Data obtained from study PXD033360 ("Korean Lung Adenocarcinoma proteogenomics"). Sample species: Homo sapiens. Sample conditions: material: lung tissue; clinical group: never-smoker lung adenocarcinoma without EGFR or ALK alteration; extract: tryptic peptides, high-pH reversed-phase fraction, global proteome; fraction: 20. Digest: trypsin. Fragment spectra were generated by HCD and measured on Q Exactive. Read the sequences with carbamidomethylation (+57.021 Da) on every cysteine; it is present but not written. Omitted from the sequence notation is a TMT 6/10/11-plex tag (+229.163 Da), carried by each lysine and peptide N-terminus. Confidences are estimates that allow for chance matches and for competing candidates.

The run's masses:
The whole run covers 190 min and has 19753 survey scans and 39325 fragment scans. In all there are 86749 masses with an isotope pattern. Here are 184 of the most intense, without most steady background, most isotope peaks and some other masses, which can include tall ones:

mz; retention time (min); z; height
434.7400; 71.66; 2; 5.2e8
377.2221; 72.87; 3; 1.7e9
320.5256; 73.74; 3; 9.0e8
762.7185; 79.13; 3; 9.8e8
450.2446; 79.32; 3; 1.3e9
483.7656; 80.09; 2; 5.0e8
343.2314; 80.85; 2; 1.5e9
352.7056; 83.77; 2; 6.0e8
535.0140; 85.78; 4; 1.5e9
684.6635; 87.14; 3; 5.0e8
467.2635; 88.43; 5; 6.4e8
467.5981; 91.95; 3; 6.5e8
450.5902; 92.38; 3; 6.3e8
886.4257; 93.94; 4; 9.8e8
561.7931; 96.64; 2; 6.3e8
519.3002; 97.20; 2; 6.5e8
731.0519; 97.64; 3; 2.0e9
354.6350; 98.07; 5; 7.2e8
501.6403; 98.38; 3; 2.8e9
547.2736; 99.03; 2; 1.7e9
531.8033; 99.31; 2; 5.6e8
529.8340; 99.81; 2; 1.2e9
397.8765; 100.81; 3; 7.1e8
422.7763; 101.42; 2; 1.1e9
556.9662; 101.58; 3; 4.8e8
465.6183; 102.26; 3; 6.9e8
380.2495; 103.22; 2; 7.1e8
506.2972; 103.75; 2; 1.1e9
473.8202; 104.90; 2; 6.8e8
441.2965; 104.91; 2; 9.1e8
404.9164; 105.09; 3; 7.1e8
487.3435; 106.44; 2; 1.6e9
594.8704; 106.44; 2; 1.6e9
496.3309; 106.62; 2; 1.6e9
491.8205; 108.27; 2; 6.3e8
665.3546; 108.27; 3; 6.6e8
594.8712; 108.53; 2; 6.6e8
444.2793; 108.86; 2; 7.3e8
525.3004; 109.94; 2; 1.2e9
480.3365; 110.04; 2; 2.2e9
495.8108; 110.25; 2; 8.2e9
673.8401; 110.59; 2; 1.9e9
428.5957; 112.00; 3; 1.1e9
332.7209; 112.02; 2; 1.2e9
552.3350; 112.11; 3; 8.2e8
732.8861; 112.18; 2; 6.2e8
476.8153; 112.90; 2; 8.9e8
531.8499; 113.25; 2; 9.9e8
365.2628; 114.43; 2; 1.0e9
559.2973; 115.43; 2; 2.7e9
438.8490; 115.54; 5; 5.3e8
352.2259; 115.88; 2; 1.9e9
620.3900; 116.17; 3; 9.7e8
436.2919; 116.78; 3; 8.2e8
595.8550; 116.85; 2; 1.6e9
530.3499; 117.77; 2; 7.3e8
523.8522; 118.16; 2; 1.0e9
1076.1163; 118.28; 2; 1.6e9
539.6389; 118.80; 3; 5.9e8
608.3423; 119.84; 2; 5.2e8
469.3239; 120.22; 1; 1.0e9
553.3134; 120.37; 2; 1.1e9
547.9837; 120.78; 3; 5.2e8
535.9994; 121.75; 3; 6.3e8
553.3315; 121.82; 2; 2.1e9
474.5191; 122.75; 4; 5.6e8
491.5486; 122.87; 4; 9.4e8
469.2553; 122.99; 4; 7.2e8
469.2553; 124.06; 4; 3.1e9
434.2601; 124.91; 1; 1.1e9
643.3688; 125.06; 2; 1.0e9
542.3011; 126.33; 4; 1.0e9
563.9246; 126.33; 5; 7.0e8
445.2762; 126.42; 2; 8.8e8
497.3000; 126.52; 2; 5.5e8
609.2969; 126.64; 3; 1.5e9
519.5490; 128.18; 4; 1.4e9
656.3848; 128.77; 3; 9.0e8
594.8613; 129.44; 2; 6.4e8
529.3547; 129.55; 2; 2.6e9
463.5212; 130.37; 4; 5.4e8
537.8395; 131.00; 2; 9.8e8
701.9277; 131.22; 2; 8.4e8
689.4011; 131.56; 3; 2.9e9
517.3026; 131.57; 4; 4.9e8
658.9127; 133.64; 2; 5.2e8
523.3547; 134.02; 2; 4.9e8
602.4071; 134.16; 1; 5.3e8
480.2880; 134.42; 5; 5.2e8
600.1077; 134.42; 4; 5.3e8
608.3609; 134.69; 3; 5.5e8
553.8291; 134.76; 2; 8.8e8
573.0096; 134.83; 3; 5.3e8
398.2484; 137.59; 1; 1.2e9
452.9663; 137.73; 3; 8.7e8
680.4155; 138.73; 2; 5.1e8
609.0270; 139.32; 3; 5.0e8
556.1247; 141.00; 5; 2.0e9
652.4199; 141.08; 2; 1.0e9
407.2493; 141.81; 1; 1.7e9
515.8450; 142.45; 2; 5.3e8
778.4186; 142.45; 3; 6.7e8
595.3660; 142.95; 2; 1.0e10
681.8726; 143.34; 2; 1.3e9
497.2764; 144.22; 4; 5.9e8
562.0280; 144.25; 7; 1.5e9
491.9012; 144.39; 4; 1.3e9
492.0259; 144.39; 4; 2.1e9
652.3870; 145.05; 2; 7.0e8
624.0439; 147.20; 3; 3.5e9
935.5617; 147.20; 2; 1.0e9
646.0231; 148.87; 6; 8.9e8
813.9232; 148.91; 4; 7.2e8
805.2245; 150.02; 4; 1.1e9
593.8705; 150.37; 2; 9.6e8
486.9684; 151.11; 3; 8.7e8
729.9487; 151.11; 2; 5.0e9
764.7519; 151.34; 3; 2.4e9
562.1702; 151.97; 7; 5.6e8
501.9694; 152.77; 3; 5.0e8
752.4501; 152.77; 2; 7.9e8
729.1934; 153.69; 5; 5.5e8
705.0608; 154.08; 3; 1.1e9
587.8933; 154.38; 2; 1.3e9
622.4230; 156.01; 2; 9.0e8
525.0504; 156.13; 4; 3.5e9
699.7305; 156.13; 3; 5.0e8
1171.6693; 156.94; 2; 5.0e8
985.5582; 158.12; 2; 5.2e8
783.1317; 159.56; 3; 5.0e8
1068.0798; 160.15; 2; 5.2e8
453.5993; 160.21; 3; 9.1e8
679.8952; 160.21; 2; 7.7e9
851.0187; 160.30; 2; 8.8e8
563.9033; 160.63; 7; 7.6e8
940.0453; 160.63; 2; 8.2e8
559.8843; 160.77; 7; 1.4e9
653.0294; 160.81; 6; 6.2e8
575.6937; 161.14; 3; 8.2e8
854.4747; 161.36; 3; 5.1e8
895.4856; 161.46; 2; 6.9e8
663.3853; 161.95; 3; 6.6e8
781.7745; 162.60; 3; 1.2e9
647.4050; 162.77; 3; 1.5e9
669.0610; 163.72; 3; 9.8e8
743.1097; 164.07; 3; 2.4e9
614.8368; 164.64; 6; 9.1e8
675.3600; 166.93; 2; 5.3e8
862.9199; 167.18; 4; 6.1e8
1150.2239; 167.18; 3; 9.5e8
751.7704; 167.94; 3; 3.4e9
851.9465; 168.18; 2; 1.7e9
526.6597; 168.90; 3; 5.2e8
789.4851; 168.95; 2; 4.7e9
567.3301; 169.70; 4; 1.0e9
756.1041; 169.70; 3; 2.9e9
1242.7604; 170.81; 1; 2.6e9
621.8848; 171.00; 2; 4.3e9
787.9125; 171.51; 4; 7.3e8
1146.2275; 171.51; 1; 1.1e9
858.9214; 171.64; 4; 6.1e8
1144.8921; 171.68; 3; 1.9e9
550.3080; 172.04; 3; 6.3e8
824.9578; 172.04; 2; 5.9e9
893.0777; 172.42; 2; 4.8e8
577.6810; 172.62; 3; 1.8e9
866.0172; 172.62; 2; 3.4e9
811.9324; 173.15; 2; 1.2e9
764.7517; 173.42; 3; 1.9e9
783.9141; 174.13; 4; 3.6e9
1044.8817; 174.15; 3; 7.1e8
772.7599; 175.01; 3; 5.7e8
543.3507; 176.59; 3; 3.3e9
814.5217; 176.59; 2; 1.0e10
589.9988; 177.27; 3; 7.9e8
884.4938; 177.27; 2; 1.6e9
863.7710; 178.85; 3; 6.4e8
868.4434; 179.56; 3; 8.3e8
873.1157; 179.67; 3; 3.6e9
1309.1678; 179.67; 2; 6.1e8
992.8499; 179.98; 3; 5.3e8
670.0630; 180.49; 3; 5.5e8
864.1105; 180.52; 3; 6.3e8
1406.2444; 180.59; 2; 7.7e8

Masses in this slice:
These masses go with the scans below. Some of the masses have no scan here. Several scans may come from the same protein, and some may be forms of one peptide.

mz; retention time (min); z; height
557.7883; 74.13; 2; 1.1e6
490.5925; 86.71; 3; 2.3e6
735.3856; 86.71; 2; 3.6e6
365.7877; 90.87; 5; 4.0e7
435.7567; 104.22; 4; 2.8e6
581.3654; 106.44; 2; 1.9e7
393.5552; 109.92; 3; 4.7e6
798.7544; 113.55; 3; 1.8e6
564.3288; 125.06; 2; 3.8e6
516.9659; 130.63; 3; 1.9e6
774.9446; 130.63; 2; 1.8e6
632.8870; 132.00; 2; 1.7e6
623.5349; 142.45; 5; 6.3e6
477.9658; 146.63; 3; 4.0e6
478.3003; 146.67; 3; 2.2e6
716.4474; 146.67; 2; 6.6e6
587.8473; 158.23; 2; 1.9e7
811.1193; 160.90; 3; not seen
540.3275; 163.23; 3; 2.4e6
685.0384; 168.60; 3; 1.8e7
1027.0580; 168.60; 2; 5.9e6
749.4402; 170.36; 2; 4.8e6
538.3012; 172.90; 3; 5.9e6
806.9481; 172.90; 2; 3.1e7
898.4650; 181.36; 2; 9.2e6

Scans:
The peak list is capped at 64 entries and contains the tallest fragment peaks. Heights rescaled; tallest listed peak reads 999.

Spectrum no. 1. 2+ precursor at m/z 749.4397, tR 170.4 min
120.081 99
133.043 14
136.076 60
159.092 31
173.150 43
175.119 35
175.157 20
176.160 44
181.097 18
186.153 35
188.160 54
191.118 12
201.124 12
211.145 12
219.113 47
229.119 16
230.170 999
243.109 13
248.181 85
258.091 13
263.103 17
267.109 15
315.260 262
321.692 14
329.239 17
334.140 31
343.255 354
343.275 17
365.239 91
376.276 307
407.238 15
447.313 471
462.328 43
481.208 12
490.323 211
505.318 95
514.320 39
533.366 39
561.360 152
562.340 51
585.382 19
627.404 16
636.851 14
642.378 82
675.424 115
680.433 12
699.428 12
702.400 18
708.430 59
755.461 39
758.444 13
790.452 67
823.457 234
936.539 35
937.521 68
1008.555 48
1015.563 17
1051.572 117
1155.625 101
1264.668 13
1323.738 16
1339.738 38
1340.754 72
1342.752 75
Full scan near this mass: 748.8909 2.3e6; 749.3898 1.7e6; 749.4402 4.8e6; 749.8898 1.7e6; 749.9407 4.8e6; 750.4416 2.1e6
Peak identities: 376.276: y1 +K; 447.313: y2 +A; 562.340: y3 +D; 675.424: y4 +L; 790.452: y5 +D; 937.521: y6 +F; 1008.555: y7 +A; 1155.625: y8 +F; 343.255: b1 +I; 490.323: b2 +F; 561.360: b3 +A; 708.430: b4 +F; 823.457: b5 +D; 936.539: b6 +L; 1051.572: b7 +D; 315.260: a1; 462.328: a2; 533.366: a3; 680.433: a4; 191.118: int(FA-CO); 201.124: int(DL-CO); 219.113: int(FA); 229.119: int(DL); 263.103: int(FD); 334.140: int(AFD); 481.208: int(FAFD); 120.081: immonium F; 230.170: whole tag
Ranked matches:
#1 IFAFDLDAK (99%)
Source protein: 28S rRNA (cytosine-C(5))-methyltransferase (NSUN5, Q96P11)

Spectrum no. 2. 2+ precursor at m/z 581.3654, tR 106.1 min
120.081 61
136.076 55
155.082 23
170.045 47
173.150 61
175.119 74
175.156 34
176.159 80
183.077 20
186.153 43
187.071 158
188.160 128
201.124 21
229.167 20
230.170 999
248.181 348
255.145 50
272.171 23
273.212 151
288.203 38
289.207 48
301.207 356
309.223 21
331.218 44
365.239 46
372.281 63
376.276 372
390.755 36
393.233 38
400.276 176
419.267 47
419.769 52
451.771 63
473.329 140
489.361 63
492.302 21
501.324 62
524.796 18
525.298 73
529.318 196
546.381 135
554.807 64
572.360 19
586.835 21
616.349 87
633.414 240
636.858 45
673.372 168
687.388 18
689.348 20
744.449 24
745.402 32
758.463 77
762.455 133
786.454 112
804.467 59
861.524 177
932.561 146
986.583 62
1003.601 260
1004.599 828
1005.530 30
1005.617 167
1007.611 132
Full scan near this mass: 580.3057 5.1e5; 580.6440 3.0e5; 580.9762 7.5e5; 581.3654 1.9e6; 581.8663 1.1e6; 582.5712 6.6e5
Peak identities: 376.276: y1 +K; 489.361: y2 +L; 546.381: y3 +G; 633.414: y4 +S; 762.455: y5 +E; 861.524: y6 +V; 301.207: b1 +A; 400.276: b2 +V; 529.318: b3 +E; 616.349: b4 +S; 673.372: b5 +G; 786.454: b6 +L; 744.449: y5-H2O; 273.212: a1; 372.281: a2; 501.324: a3; 758.463: a6; 572.360: precursor-H2O^2; 230.170: whole tag
Ranked matches:
#1 AVESGLK (99%)
Source protein: Uncharacterized protein C9orf152 (C9orf152, Q5JTZ5)

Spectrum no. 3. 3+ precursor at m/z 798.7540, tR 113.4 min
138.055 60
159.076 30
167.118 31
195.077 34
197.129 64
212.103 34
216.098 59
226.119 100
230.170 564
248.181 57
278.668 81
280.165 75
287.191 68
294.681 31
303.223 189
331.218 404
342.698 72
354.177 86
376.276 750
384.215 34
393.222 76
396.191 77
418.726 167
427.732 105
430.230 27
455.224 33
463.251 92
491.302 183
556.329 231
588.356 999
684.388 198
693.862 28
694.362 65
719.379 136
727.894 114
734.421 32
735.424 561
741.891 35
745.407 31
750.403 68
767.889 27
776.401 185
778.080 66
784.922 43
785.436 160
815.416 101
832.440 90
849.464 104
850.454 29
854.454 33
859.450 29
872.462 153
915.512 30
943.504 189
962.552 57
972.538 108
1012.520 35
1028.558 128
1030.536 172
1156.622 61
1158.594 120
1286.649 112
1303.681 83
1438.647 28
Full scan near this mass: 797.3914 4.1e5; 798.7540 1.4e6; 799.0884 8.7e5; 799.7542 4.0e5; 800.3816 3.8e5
Peak identities: no assignments
Ranked matches: unknown

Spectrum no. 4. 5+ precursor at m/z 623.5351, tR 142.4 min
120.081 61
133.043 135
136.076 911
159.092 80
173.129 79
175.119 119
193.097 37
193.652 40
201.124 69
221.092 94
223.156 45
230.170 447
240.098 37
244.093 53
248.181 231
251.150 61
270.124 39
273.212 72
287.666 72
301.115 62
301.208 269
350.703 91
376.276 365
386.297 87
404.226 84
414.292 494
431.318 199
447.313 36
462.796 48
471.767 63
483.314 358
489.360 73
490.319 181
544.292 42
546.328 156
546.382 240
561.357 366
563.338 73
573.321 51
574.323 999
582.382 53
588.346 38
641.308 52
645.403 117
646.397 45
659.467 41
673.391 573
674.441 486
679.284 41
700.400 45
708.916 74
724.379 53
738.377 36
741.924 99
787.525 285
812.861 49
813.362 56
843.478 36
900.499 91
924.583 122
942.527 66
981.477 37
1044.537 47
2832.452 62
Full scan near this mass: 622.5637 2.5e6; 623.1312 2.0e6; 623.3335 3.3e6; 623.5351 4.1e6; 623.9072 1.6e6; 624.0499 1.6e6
Peak identities: 376.276: y1 +K; 490.319: y2 +N; 561.357: y3 +A; 674.441: y4 +L; 787.525: y5 +L; 924.583: y6 +H; 462.796: y6^2; 588.346: y8^2 +NH; 708.916: y10^2 +LQ; 301.208: b1 +A; 414.292: b2 +I; 574.323: b3 +C; 673.391: b4 +V; 700.400: y10-NH3^2; 273.212: a1; 386.297: a2; 546.328: a3; 193.097: int(YG-CO); 221.092: int(YG); 223.156: int(HL-CO); 244.093: int(AGD); 251.150: int(HL); 301.115: int(GAGD); 133.043: immonium C(cam); 136.076: immonium Y; 159.092: immonium W; 230.170: whole tag
Ranked matches:
#1 AICVYGAGDLNWM[Oxidation]LQNHHLLANK at M+1 (80%)
Source protein: Beta-1,3-galactosyl-O-glycosyl-glycoprotein beta-1,6-N-acetylglucosaminyltransferase 3 (GCNT3, O95395), if the peptide is right

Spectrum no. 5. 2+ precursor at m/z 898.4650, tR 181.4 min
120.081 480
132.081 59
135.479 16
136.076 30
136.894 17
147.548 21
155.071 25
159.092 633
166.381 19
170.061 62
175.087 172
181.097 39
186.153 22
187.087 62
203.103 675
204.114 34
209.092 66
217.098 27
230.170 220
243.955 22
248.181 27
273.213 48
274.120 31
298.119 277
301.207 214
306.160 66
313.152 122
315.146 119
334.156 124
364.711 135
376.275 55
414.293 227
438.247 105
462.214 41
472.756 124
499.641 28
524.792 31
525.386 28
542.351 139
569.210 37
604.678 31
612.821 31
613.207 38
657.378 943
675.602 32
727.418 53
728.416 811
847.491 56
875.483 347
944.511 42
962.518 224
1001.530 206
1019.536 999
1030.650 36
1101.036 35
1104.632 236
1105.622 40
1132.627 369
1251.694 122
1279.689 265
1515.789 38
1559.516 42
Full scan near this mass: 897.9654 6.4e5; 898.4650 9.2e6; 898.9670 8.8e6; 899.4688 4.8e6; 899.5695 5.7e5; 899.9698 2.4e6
Peak identities: 203.103: y2 +PS; 301.207: b1 +A; 414.293: b2 +L; 542.351: b3 +Q; 657.378: b4 +D; 728.416: b5 +A; 875.483: b6 +F; 962.518: b7 +S; 1019.536: b8 +G; 1132.627: b9 +L; 1279.689: b10 +F; 313.152: y3-H2O; 944.511: b7-H2O; 1001.530: b8-H2O; 273.213: a1; 847.491: a6; 1104.632: a9; 1251.694: a10; 306.160: int(FW-CO); 315.146: int(WQ); 334.156: int(FW); 462.214: int(FWQ); 120.081: immonium F; 159.092: immonium W; 230.170: whole tag
Ranked matches:
#1 ALQDAFSGLFWQPS (99%)
Source protein: CDK-activating kinase assembly factor MAT1 (MNAT1, P51948)

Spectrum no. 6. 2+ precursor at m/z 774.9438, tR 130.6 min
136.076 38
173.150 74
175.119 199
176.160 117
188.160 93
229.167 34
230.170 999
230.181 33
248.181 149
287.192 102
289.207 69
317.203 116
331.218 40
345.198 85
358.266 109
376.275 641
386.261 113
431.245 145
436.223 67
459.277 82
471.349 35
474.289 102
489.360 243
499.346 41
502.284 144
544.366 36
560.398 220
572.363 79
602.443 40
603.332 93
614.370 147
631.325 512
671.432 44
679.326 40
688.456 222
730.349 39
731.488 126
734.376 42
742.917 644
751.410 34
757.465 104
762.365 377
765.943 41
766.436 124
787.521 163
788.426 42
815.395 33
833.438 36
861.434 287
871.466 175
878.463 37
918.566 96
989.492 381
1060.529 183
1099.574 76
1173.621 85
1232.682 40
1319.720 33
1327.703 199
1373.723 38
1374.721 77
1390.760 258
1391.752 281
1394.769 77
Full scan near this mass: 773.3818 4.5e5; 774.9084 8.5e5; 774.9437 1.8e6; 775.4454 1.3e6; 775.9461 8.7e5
Peak identities: 376.275: y1 +K; 489.360: y2 +L; 560.398: y3 +A; 688.456: y4 +Q; 787.521: y5 +V; 918.566: y6 +M; 1232.682: y9 +NAE; 317.203: b1 +S; 431.245: b2 +N; 502.284: b3 +A; 631.325: b4 +E; 762.365: b5 +M; 861.434: b6 +V; 989.492: b7 +Q; 1060.529: b8 +A; 1173.621: b9 +L; 358.266: y1-H2O; 471.349: y2-H2O; 671.432: y4-NH3; 289.207: a1; 474.289: a3; 603.332: a4; 833.438: a6; 765.943: precursor-H2O^2; 766.436: precursor-NH3^2; 230.170: whole tag
Ranked matches:
#1 SNAEMVQALK (99%)
Source protein: Beta-1,3-galactosyl-O-glycosyl-glycoprotein beta-1,6-N-acetylglucosaminyltransferase 3 (GCNT3, O95395)

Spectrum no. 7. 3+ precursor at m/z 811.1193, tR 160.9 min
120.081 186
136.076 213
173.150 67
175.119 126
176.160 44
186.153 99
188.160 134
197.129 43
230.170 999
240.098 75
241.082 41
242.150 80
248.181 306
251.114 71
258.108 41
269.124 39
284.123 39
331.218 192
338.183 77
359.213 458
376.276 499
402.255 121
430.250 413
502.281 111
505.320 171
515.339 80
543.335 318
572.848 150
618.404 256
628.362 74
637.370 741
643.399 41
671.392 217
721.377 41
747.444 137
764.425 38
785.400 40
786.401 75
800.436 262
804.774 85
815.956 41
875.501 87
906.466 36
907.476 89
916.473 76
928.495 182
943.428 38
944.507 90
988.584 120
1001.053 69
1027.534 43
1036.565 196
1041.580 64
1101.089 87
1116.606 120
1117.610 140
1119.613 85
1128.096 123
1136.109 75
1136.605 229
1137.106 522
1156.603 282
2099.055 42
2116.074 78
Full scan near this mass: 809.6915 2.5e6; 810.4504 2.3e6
Peak identities: 376.276: y1 +K; 505.320: y2 +E; 618.404: y3 +L; 747.444: y4 +E; 875.501: y5 +Q; 988.584: y6 +L; 572.848: y7^2 +R; 637.370: y8^2 +E; 359.213: b1 +E; 430.250: b2 +A; 543.335: b3 +L; 671.392: b4 +Q; 800.436: b5 +E; 928.495: b6 +Q; 1041.580: b7 +L; 1156.603: b8 +D; 721.377: b10^2 +ER; 906.466: b13^2 +LQE; 1027.534: b15^2 +LE; 628.362: y8-H2O^2; 331.218: a1; 402.255: a2; 515.339: a3; 643.399: a4; 804.774: precursor-NH3^3; 240.098: int(QE-H2O); 242.150: int(LQ); 258.108: int(QE); 230.170: whole tag
Ranked matches:
#1 EALQEQLDERLQELEK at M+2 (99%)
Source protein: Golgin subfamily A member 4 (GOLGA4, Q13439)

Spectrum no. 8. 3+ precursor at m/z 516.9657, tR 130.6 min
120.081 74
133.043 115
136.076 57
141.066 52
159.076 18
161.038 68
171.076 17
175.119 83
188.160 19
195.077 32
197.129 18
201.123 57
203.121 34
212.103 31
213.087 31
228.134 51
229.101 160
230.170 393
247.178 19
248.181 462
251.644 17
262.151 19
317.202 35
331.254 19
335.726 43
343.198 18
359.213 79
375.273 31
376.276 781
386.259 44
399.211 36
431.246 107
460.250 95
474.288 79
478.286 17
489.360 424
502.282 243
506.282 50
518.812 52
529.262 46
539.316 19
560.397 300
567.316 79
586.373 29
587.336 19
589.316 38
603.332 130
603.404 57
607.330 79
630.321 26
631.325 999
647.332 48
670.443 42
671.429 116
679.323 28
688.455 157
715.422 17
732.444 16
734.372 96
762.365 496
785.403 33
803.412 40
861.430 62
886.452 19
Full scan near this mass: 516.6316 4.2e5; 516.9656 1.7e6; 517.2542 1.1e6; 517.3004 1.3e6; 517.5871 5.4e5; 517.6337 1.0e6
Same neutral mass as scan 6, at another charge and at about the same time. The peaks in common include that scan's b3, b4, b5, b6, y1, y2, y3 and y4.
Peak identities: 376.276: y1 +K; 489.360: y2 +L; 560.397: y3 +A; 688.455: y4 +Q; 317.202: b1 +S; 431.246: b2 +N; 502.282: b3 +A; 631.325: b4 +E; 762.365: b5 +M; 861.430: b6 +V; 670.443: y4-H2O; 671.429: y4-NH3; 474.288: a3; 603.332: a4; 734.372: a5; 228.134: int(VQ); 230.170: whole tag
Ranked matches:
#1 SNAEMVQALK (99%)
Source protein: Beta-1,3-galactosyl-O-glycosyl-glycoprotein beta-1,6-N-acetylglucosaminyltransferase 3 (GCNT3, O95395)

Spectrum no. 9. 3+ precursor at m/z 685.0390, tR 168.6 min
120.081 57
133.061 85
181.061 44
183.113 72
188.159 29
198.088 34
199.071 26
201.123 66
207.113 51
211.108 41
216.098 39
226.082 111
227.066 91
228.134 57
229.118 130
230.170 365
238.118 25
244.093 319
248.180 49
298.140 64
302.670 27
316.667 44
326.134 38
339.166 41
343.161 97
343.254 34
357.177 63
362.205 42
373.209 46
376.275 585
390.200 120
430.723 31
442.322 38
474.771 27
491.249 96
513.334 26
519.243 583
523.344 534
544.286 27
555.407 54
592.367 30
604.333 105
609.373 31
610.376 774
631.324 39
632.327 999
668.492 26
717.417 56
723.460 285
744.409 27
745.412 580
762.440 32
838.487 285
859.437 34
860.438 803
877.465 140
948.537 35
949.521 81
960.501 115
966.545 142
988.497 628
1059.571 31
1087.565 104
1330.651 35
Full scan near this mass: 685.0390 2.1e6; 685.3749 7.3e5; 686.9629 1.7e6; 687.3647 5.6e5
Peak identities: 376.275: y1 +K; 523.344: y2 +F; 610.376: y3 +S; 723.460: y4 +L; 838.487: y5 +D; 966.545: y6 +Q; 390.200: b1 +C; 519.243: b2 +E; 632.327: b3 +L; 745.412: b4 +L; 860.438: b5 +D; 988.497: b6 +Q; 1087.565: b7 +V; 1330.651: b9 +QD; 592.367: y3-H2O; 948.537: y6-H2O; 949.521: y6-NH3; 474.771: y6-H2O^2; 362.205: a1; 491.249: a2; 604.333: a3; 717.417: a4; 960.501: a6; 1059.571: a7; 183.113: int(LS-H2O); 201.123: int(LS); 216.098: int(DQ-CO); 228.134: int(QV); 229.118: int(LD); 244.093: int(DQ); 343.161: int(DQV); 357.177: int(LDQ); 120.081: immonium F; 230.170: whole tag
Ranked matches:
#1 CELLDQVQDLSFK (99%)
Source protein: Golgin subfamily A member 4 (GOLGA4, Q13439)

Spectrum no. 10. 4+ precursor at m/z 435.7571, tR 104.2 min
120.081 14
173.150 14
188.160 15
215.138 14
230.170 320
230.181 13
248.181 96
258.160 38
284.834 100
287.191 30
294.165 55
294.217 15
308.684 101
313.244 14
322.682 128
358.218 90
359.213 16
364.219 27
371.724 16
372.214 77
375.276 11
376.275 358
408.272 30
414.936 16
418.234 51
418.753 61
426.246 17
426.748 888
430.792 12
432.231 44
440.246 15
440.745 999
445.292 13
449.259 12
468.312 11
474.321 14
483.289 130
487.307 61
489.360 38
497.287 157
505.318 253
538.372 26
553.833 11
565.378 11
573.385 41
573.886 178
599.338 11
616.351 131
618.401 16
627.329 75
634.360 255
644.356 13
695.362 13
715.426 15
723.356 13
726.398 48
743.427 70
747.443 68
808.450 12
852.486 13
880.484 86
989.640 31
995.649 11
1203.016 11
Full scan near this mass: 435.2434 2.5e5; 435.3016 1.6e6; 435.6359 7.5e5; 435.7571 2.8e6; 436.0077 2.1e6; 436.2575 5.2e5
Peak identities: 376.275: y1 +K; 505.318: y2 +E; 634.360: y3 +E; 747.443: y4 +L; 359.213: b1 +E; 258.160: b2^2 +R; 644.356: b3 +E; 322.682: b3^2; 743.427: b4 +V; 372.214: b4^2; 880.484: b5 +H; 440.745: b5^2; 294.165: b5^3; 497.287: b6^2 +I; 553.833: b7^2 +L; 487.307: y2-H2O; 616.351: y3-H2O; 627.329: b3-NH3; 726.398: b4-NH3; 432.231: b5-NH3^2; 715.426: a4; 852.486: a5; 230.170: whole tag
Ranked matches:
#1 EREVHILEEK (99%)
Source protein: Golgin subfamily A member 4 (GOLGA4, Q13439)

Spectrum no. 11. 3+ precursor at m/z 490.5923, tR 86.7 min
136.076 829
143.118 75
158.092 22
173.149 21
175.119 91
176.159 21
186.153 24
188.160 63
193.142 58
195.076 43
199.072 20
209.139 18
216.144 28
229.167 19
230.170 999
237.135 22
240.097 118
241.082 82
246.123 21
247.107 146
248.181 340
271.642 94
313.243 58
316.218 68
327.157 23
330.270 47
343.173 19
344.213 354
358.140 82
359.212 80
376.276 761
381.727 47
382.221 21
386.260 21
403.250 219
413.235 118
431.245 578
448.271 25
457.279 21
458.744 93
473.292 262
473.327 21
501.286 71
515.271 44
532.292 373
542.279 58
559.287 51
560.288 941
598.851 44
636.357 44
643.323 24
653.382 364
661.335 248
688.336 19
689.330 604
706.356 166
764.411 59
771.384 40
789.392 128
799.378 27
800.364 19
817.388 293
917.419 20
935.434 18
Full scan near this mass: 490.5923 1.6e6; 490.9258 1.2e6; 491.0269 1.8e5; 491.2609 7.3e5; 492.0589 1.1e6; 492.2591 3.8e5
Peak identities: 376.276: y1 +K; 653.382: y3 +YN; 344.213: b1 +N; 431.245: b2 +S; 560.288: b3 +E; 689.330: b4 +E; 817.388: b5 +Q; 473.292: y2-NH3; 636.357: y3-NH3; 764.411: y4-NH3; 413.235: b2-H2O; 542.279: b3-H2O; 799.378: b5-H2O; 800.364: b5-NH3; 316.218: a1; 403.250: a2; 532.292: a3; 661.335: a4; 789.392: a5; 136.076: immonium Y; 230.170: whole tag
Ranked matches:
#1 NSEEQYNK (99%)
Source protein: Exosome RNA helicase MTR4 (MTREX, P42285)

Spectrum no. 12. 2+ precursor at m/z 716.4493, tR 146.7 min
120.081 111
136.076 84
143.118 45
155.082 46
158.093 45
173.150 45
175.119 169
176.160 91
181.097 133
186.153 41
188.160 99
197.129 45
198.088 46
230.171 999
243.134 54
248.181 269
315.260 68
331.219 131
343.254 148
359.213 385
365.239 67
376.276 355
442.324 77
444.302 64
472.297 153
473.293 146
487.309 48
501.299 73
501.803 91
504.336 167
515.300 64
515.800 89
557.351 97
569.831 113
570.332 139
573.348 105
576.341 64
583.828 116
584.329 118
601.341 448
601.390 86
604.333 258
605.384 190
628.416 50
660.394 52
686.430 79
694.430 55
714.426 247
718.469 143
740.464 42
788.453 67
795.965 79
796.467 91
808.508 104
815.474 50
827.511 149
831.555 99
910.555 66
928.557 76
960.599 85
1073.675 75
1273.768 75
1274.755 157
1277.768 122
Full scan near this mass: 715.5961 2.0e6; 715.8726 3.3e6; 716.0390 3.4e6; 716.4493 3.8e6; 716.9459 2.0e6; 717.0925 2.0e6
Peak identities: 376.276: y1 +K; 504.336: y2 +Q; 605.384: y3 +T; 718.469: y4 +L; 831.555: y5 +I; 960.599: y6 +E; 1073.675: y7 +I; 359.213: b1 +E; 472.297: b2 +I; 601.341: b3 +E; 714.426: b4 +I; 827.511: b5 +L; 928.557: b6 +T; 487.309: y2-NH3; 910.555: b6-H2O; 331.219: a1; 444.302: a2; 573.348: a3; 686.430: a4; 230.171: whole tag
Ranked matches:
#1 EIEILTQK (90%)
Source protein: Golgin subfamily A member 4 (GOLGA4, Q13439)

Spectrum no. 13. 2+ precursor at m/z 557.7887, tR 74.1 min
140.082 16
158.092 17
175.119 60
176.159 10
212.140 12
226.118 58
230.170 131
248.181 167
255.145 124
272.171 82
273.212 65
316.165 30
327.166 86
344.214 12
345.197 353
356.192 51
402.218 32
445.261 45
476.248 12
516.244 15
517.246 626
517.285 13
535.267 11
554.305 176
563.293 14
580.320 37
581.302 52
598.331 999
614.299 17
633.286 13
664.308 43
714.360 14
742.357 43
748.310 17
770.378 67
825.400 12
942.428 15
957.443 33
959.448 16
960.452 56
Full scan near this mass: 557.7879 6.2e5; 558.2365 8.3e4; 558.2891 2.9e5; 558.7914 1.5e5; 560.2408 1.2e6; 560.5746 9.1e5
Peak identities: 175.119: y1 +R; 272.171: y2 +P; 598.331: y5 +PQT; 770.378: y7 +GD; 345.197: b1 +N[Deamidated]; 402.218: b2 +G; 517.246: b3 +D; 614.299: b4 +P; 742.357: b5 +Q; 158.092: y1-NH3; 255.145: y2-NH3; 356.192: y3-NH3; 580.320: y5-H2O; 581.302: y5-NH3; 825.400: b6-H2O; 714.360: a5; 226.118: int(PQ); 327.166: int(PQT); 230.170: whole tag
Ranked matches:
#1 N[Deamidated]GDPQTPR (99%)
Source protein: D-glutamate cyclase, mitochondrial (DGLUCY, Q7Z3D6)

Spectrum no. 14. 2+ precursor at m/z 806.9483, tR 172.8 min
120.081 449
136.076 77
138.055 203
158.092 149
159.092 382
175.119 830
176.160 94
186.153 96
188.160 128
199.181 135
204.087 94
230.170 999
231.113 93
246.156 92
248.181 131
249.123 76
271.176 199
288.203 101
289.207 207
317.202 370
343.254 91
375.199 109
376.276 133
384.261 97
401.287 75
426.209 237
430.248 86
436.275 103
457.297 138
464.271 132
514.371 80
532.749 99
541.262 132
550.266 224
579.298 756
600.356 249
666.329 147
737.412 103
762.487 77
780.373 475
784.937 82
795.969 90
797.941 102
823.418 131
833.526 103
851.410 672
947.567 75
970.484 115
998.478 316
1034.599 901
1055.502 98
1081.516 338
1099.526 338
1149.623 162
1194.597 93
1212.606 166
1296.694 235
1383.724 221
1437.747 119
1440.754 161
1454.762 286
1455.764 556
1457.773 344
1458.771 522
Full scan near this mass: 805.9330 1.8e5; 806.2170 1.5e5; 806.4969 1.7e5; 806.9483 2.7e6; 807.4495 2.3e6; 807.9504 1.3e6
Peak identities: 175.119: y1 +R; 288.203: y2 +L; 401.287: y3 +L; 514.371: y4 +L; 762.487: y6 +FT; 833.526: y7 +A; 947.567: y8 +N; 1034.599: y9 +S; 1149.623: y10 +D; 1296.694: y11 +F; 317.202: b1 +S; 464.271: b2 +F; 579.298: b3 +D; 666.329: b4 +S; 780.373: b5 +N; 851.410: b6 +A; 998.478: b7 +F; 1099.526: b8 +T; 1212.606: b9 +L; 158.092: y1-NH3; 271.176: y2-NH3; 384.261: y3-NH3; 1081.516: b8-H2O; 1194.597: b9-H2O; 289.207: a1; 436.275: a2; 823.418: a6; 970.484: a7; 797.941: precursor-H2O^2; 231.113: int(FT-H2O); 249.123: int(FT); 120.081: immonium F; 230.170: whole tag
Ranked matches:
#1 SFDSNAFTLLLR (99%)
Source protein: COMM domain-containing protein 3 (COMMD3, Q9UBI1)

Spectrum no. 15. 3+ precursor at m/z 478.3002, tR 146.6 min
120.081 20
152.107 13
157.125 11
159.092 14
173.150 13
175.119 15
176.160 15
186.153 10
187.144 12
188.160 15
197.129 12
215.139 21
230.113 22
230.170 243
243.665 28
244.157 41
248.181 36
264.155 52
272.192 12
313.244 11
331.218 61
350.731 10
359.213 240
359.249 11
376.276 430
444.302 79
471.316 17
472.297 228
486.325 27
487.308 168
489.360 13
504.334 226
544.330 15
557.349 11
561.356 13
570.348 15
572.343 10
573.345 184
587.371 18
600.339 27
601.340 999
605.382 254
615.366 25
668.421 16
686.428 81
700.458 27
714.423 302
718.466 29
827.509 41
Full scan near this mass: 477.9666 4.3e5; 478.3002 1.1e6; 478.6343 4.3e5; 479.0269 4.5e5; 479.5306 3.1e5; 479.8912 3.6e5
Peak identities: 376.276: y1 +K; 504.334: y2 +Q; 605.382: y3 +T; 718.466: y4 +L; 359.213: b1 +E; 472.297: b2 +I; 601.340: b3 +E; 714.423: b4 +I; 827.509: b5 +L; 359.249: y1-NH3; 486.325: y2-H2O; 487.308: y2-NH3; 244.157: y2-NH3^2; 587.371: y3-H2O; 700.458: y4-H2O; 350.731: y4-H2O^2; 331.218: a1; 444.302: a2; 573.345: a3; 686.428: a4; 187.144: int(LT-CO); 197.129: int(LT-H2O); 215.139: int(LT); 230.113: int(TQ); 230.170: whole tag
Ranked matches:
#1 EIEILTQK at M+1 (99%)
Source protein: Golgin subfamily A member 4 (GOLGA4, Q13439)

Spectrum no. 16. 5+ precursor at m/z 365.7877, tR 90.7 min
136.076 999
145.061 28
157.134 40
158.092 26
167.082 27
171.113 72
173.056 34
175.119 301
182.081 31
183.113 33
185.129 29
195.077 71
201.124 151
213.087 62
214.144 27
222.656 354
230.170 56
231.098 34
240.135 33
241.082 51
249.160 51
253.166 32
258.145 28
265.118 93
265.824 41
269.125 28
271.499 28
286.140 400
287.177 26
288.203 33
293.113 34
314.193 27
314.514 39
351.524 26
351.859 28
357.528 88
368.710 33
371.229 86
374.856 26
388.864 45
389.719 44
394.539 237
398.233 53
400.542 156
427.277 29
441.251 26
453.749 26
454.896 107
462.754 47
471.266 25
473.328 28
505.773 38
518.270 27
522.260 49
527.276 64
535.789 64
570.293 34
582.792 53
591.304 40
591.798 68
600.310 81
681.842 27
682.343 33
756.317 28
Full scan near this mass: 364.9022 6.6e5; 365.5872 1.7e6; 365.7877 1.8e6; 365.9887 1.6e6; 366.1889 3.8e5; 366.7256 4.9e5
Peak identities: no assignments
Ranked matches: not identified

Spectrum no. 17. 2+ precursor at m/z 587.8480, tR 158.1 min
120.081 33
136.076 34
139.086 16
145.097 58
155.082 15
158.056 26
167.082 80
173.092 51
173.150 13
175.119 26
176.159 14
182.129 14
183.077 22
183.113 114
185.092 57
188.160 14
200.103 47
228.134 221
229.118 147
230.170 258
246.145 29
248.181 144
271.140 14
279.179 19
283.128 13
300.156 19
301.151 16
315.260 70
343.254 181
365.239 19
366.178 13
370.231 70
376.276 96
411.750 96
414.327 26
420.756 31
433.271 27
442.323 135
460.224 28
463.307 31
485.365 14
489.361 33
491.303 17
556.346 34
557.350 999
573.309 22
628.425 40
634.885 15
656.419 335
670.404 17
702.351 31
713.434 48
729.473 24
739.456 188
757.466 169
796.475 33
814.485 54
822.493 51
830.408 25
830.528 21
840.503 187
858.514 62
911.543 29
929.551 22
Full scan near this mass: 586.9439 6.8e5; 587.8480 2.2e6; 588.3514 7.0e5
Peak identities: 246.145: y2 +QV; 343.254: b1 +L; 442.323: b2 +V; 557.350: b3 +D; 656.419: b4 +V; 757.466: b5 +T; 858.514: b6 +T; 929.551: b7 +A; 228.134: y2-H2O; 229.118: y2-NH3; 300.156: y3-NH3; 739.456: b5-H2O; 840.503: b6-H2O; 911.543: b7-H2O; 315.260: a1; 414.327: a2; 628.425: a4; 729.473: a5; 145.097: int(TA-CO); 155.082: int(TA-H2O); 173.092: int(TA); 200.103: int(AQ); 301.151: int(TAQ); 230.170: whole tag
Ranked matches:
#1 LVDVTTAQV (99%)
Source protein: D-glutamate cyclase, mitochondrial (DGLUCY, Q7Z3D6)

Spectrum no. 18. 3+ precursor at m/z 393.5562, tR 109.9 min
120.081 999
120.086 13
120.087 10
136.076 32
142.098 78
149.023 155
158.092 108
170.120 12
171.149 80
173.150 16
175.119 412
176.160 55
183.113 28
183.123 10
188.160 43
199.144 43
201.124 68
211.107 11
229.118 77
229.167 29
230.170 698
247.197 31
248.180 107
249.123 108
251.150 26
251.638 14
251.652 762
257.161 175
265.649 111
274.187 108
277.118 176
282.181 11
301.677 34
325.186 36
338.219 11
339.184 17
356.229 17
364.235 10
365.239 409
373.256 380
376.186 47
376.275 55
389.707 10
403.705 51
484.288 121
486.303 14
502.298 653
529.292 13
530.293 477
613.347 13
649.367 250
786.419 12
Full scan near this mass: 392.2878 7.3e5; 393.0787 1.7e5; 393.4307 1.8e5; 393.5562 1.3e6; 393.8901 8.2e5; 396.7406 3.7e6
Peak identities: 175.119: y1 +R; 274.187: y2 +V; 373.256: y3 +V; 502.298: y4 +E; 251.652: y4^2; 649.367: y5 +F; 325.186: y5^2; 786.419: y6 +H; 530.293: b2 +YH; 265.649: b2^2; 339.184: b3^2 +F; 403.705: b4^2 +E; 158.092: y1-NH3; 257.161: y2-NH3; 356.229: y3-NH3; 484.288: y4-H2O; 365.239: a1; 171.149: int(VV-CO); 199.144: int(VV); 201.124: int(EV-CO); 211.107: int(EV-H2O); 229.118: int(EV); 249.123: int(FE-CO); 277.118: int(FE); 376.186: int(FEV); 120.081: immonium F; 136.076: immonium Y; 230.170: whole tag
Ranked matches:
#1 YHFEVVR (99%)
Source protein: Beta-1,3-galactosyl-O-glycosyl-glycoprotein beta-1,6-N-acetylglucosaminyltransferase 3 (GCNT3, O95395)

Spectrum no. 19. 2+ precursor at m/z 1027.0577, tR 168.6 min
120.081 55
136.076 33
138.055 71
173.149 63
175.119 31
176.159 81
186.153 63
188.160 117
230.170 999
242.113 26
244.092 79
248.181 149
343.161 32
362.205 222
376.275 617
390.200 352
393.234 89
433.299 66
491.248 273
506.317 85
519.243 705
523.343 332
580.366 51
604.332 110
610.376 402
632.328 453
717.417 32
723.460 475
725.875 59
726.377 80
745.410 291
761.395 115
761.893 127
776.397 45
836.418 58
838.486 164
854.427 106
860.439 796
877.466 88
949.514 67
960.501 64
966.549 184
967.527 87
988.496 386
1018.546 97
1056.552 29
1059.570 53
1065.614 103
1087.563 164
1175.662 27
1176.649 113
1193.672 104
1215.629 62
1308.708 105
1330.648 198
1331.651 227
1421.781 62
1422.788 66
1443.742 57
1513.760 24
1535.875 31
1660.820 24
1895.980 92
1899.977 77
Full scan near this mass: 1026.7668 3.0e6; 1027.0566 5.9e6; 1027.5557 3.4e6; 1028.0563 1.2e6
The same neutral mass as scan 9, at another charge and at about the same time. Shared peaks include scan 9's b7, b9, y1, y2, y3, y4, y5 and y6.
Peak identities: 376.275: y1 +K; 523.343: y2 +F; 610.376: y3 +S; 723.460: y4 +L; 838.486: y5 +D; 966.549: y6 +Q; 1065.614: y7 +V; 1193.672: y8 +Q; 1308.708: y9 +D; 1421.781: y10 +L; 390.200: b1 +C; 519.243: b2 +E; 632.328: b3 +L; 745.410: b4 +L; 860.439: b5 +D; 988.496: b6 +Q; 1087.563: b7 +V; 1215.629: b8 +Q; 1330.648: b9 +D; 1443.742: b10 +L; 506.317: y2-NH3; 949.514: y6-NH3; 1175.662: y8-H2O; 1176.649: y8-NH3; 1660.820: b12-NH3; 362.205: a1; 491.248: a2; 604.332: a3; 717.417: a4; 960.501: a6; 1059.570: a7; 1018.546: precursor-NH3^2; 244.092: int(DQ); 343.161: int(DQV); 120.081: immonium F; 230.170: whole tag; 1331.651: b9+i; 1422.788: y10+i
Ranked matches:
#1 CELLDQVQDLSFK (99%)
Source protein: Golgin subfamily A member 4 (GOLGA4, Q13439)

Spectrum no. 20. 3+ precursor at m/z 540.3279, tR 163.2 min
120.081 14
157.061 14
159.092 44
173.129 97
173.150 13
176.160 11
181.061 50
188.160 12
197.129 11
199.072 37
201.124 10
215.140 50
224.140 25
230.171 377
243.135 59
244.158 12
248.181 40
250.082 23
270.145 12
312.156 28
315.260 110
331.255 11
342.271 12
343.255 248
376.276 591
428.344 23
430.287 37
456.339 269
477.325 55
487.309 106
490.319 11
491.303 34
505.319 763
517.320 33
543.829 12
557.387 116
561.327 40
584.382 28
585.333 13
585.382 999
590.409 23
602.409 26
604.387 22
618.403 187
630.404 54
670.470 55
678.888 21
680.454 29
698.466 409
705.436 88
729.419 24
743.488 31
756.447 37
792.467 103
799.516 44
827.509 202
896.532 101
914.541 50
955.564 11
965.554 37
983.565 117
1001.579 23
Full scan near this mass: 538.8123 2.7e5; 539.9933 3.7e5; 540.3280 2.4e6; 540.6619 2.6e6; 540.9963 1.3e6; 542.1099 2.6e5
Peak identities: 376.276: y1 +K; 505.319: y2 +E; 618.403: y3 +L; 705.436: y4 +S; 792.467: y5 +S; 343.255: b1 +I; 456.339: b2 +L; 585.382: b3 +E; 698.466: b4 +L; 827.509: b5 +E; 914.541: b6 +S; 1001.579: b7 +S; 487.309: y2-H2O; 244.158: y2-H2O^2; 680.454: b4-H2O; 896.532: b6-H2O; 983.565: b7-H2O; 315.260: a1; 428.344: a2; 557.387: a3; 670.470: a4; 799.516: a5; 173.129: int(SL-CO); 201.124: int(SL); 215.140: int(LE-CO); 243.135: int(LE); 230.171: whole tag
Ranked matches:
#1 ILELESSLEK (99%)
Source protein: Golgin subfamily A member 4 (GOLGA4, Q13439)

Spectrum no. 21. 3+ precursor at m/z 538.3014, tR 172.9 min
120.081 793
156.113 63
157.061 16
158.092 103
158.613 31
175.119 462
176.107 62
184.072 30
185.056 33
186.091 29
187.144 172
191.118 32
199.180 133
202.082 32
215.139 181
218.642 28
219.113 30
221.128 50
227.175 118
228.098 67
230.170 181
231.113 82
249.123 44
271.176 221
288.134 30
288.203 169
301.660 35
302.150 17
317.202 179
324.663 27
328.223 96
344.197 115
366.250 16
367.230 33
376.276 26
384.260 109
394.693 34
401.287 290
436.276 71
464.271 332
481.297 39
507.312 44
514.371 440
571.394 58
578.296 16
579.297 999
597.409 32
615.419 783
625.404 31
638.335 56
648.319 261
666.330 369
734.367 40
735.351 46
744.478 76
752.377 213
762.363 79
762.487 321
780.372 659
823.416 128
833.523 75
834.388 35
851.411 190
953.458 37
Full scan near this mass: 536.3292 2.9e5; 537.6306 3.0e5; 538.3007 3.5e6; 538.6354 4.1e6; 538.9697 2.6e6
The same neutral mass as scan 14, in a different charge state and at about the same time. Shared peaks include scan 14's b5, b6, y1, y2, y3, y4, y6 and y7.
Peak identities: 175.119: y1 +R; 288.203: y2 +L; 401.287: y3 +L; 514.371: y4 +L; 615.419: y5 +T; 762.487: y6 +F; 833.523: y7 +A; 317.202: b1 +S; 464.271: b2 +F; 579.297: b3 +D; 666.330: b4 +S; 780.372: b5 +N; 851.411: b6 +A; 158.092: y1-NH3; 271.176: y2-NH3; 384.260: y3-NH3; 597.409: y5-H2O; 744.478: y6-H2O; 648.319: b4-H2O; 762.363: b5-H2O; 834.388: b6-NH3; 436.276: a2; 638.335: a4; 752.377: a5; 823.416: a6; 184.072: int(SN-H2O); 187.144: int(TL-CO); 191.118: int(AF-CO); 199.180: int(LL-CO); 202.082: int(SN); 215.139: int(TL); 219.113: int(AF); 221.128: int(FT-CO); 227.175: int(LL); 231.113: int(FT-H2O); 249.123: int(FT); 328.223: int(TLL); 120.081: immonium F; 230.170: whole tag
Ranked matches:
#1 SFDSNAFTLLLR (99%)
Source protein: COMM domain-containing protein 3 (COMMD3, Q9UBI1)

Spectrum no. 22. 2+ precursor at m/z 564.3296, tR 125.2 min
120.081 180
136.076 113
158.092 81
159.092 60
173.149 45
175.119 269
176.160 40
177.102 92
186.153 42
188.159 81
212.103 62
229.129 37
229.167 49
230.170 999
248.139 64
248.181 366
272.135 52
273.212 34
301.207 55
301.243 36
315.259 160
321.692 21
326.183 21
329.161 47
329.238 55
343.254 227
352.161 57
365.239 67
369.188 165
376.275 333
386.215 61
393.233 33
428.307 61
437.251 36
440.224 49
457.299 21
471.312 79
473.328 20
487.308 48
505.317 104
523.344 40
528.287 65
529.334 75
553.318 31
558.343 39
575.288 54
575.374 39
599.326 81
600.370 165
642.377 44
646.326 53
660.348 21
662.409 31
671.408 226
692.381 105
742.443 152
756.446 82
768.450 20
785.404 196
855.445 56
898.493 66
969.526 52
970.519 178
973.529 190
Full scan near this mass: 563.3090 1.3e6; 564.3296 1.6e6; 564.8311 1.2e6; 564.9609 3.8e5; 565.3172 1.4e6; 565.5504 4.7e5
Peak identities: 175.119: y1 +R; 386.215: y3 +PN; 229.129: y4^2 +A; 528.287: y5 +A; 599.326: y6 +A; 785.404: y7 +W; 343.254: b1 +I; 529.334: b2 +W; 600.370: b3 +A; 671.408: b4 +A; 742.443: b5 +A; 158.092: y1-NH3; 272.135: y2-NH3; 369.188: y3-NH3; 440.224: y4-NH3; 315.259: a1; 329.161: int(WAA); 159.092: immonium W; 230.170: whole tag
Ranked matches:
#1 IWAAAPNR (99%)
Source protein: Arf-GAP with Rho-GAP domain, ANK repeat and PH domain-containing protein 1 (ARAP1, Q96P48)

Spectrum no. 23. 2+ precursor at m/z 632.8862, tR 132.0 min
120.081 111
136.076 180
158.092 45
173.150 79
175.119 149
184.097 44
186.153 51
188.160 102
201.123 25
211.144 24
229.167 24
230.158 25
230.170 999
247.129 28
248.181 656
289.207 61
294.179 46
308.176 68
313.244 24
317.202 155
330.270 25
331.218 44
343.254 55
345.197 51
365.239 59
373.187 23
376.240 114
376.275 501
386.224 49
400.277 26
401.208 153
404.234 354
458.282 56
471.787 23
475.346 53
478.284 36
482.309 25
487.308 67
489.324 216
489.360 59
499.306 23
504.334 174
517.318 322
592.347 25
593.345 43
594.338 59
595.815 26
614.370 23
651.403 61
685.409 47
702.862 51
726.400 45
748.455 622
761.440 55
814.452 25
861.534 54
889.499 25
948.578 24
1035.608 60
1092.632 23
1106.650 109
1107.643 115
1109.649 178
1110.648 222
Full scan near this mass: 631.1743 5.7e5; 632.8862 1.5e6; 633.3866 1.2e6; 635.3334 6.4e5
Peak identities: 376.275: y1 +K; 504.334: y2 +Q; 651.403: y3 +F; 748.455: y4 +P; 861.534: y5 +L; 948.578: y6 +S; 317.202: b1 +S; 404.234: b2 +S; 517.318: b3 +L; 614.370: b4 +P; 761.440: b5 +F; 889.499: b6 +Q; 487.308: y2-NH3; 386.224: b2-H2O; 499.306: b3-H2O; 289.207: a1; 376.240: a2; 489.324: a3; 201.123: int(SL); 211.144: int(LP); 373.187: int(PFQ); 120.081: immonium F; 230.170: whole tag
Ranked matches:
#1 SSLPFQK (99%)
Source protein: Nuclear transport factor 2 (NUTF2, P61970)

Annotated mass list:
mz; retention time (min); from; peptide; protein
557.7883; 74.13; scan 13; N[Deamidated]GDPQTPR; DGLUCY
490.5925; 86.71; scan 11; NSEEQYNK; MTREX
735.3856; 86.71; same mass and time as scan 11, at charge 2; NSEEQYNK; MTREX
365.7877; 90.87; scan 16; unassigned; -
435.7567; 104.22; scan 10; EREVHILEEK; GOLGA4
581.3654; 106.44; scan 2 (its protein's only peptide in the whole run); AVESGLK; C9orf152 (rests on one peptide)
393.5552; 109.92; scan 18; YHFEVVR; GCNT3
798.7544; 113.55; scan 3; unassigned; -
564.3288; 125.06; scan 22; IWAAAPNR; ARAP1
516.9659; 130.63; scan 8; SNAEMVQALK; GCNT3
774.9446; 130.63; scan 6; SNAEMVQALK; GCNT3
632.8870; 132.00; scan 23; SSLPFQK; NUTF2
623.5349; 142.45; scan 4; AICVYGAGDLNWM[Oxidation]LQNHHLLANK at M+1 (uncertain); GCNT3, if the peptide is right
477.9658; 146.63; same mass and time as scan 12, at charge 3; EIEILTQK; GOLGA4
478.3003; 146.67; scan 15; EIEILTQK at M+1; GOLGA4
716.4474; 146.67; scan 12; EIEILTQK; GOLGA4
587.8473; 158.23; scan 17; LVDVTTAQV; DGLUCY
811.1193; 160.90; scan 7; EALQEQLDERLQELEK at M+2; GOLGA4
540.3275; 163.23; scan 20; ILELESSLEK; GOLGA4
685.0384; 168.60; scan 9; CELLDQVQDLSFK; GOLGA4
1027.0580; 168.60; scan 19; CELLDQVQDLSFK; GOLGA4
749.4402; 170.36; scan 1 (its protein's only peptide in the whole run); IFAFDLDAK; NSUN5 (rests on one peptide)
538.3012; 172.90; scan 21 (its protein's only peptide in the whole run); SFDSNAFTLLLR; COMMD3 (rests on one peptide)
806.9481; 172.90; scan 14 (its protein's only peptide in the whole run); SFDSNAFTLLLR; COMMD3 (rests on one peptide)
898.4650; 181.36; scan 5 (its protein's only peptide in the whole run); ALQDAFSGLFWQPS; MNAT1 (rests on one peptide)

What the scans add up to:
- Scans 6, 8 and 18: 2 peptides of Beta-1,3-galactosyl-O-glycosyl-glycoprotein beta-1,6-N-acetylglucosaminyltransferase 3 (GCNT3, O95395). These scans cover residues 235-244 and 267-273 of its 438 residues. Scan 4 may belong here too.
- Scans 7, 9, 10, 12, 15, 19 and 20: 5 peptides of Golgin subfamily A member 4 (GOLGA4, Q13439). These scans cover residues 317-332, 569-578, 923-930, 1408-1420 and 1685-1694 of its 2230 residues.
- Scans 13 and 17: 2 peptides of D-glutamate cyclase, mitochondrial (DGLUCY, Q7Z3D6). These scans cover residues 420-427 and 608-616 of its 616 residues.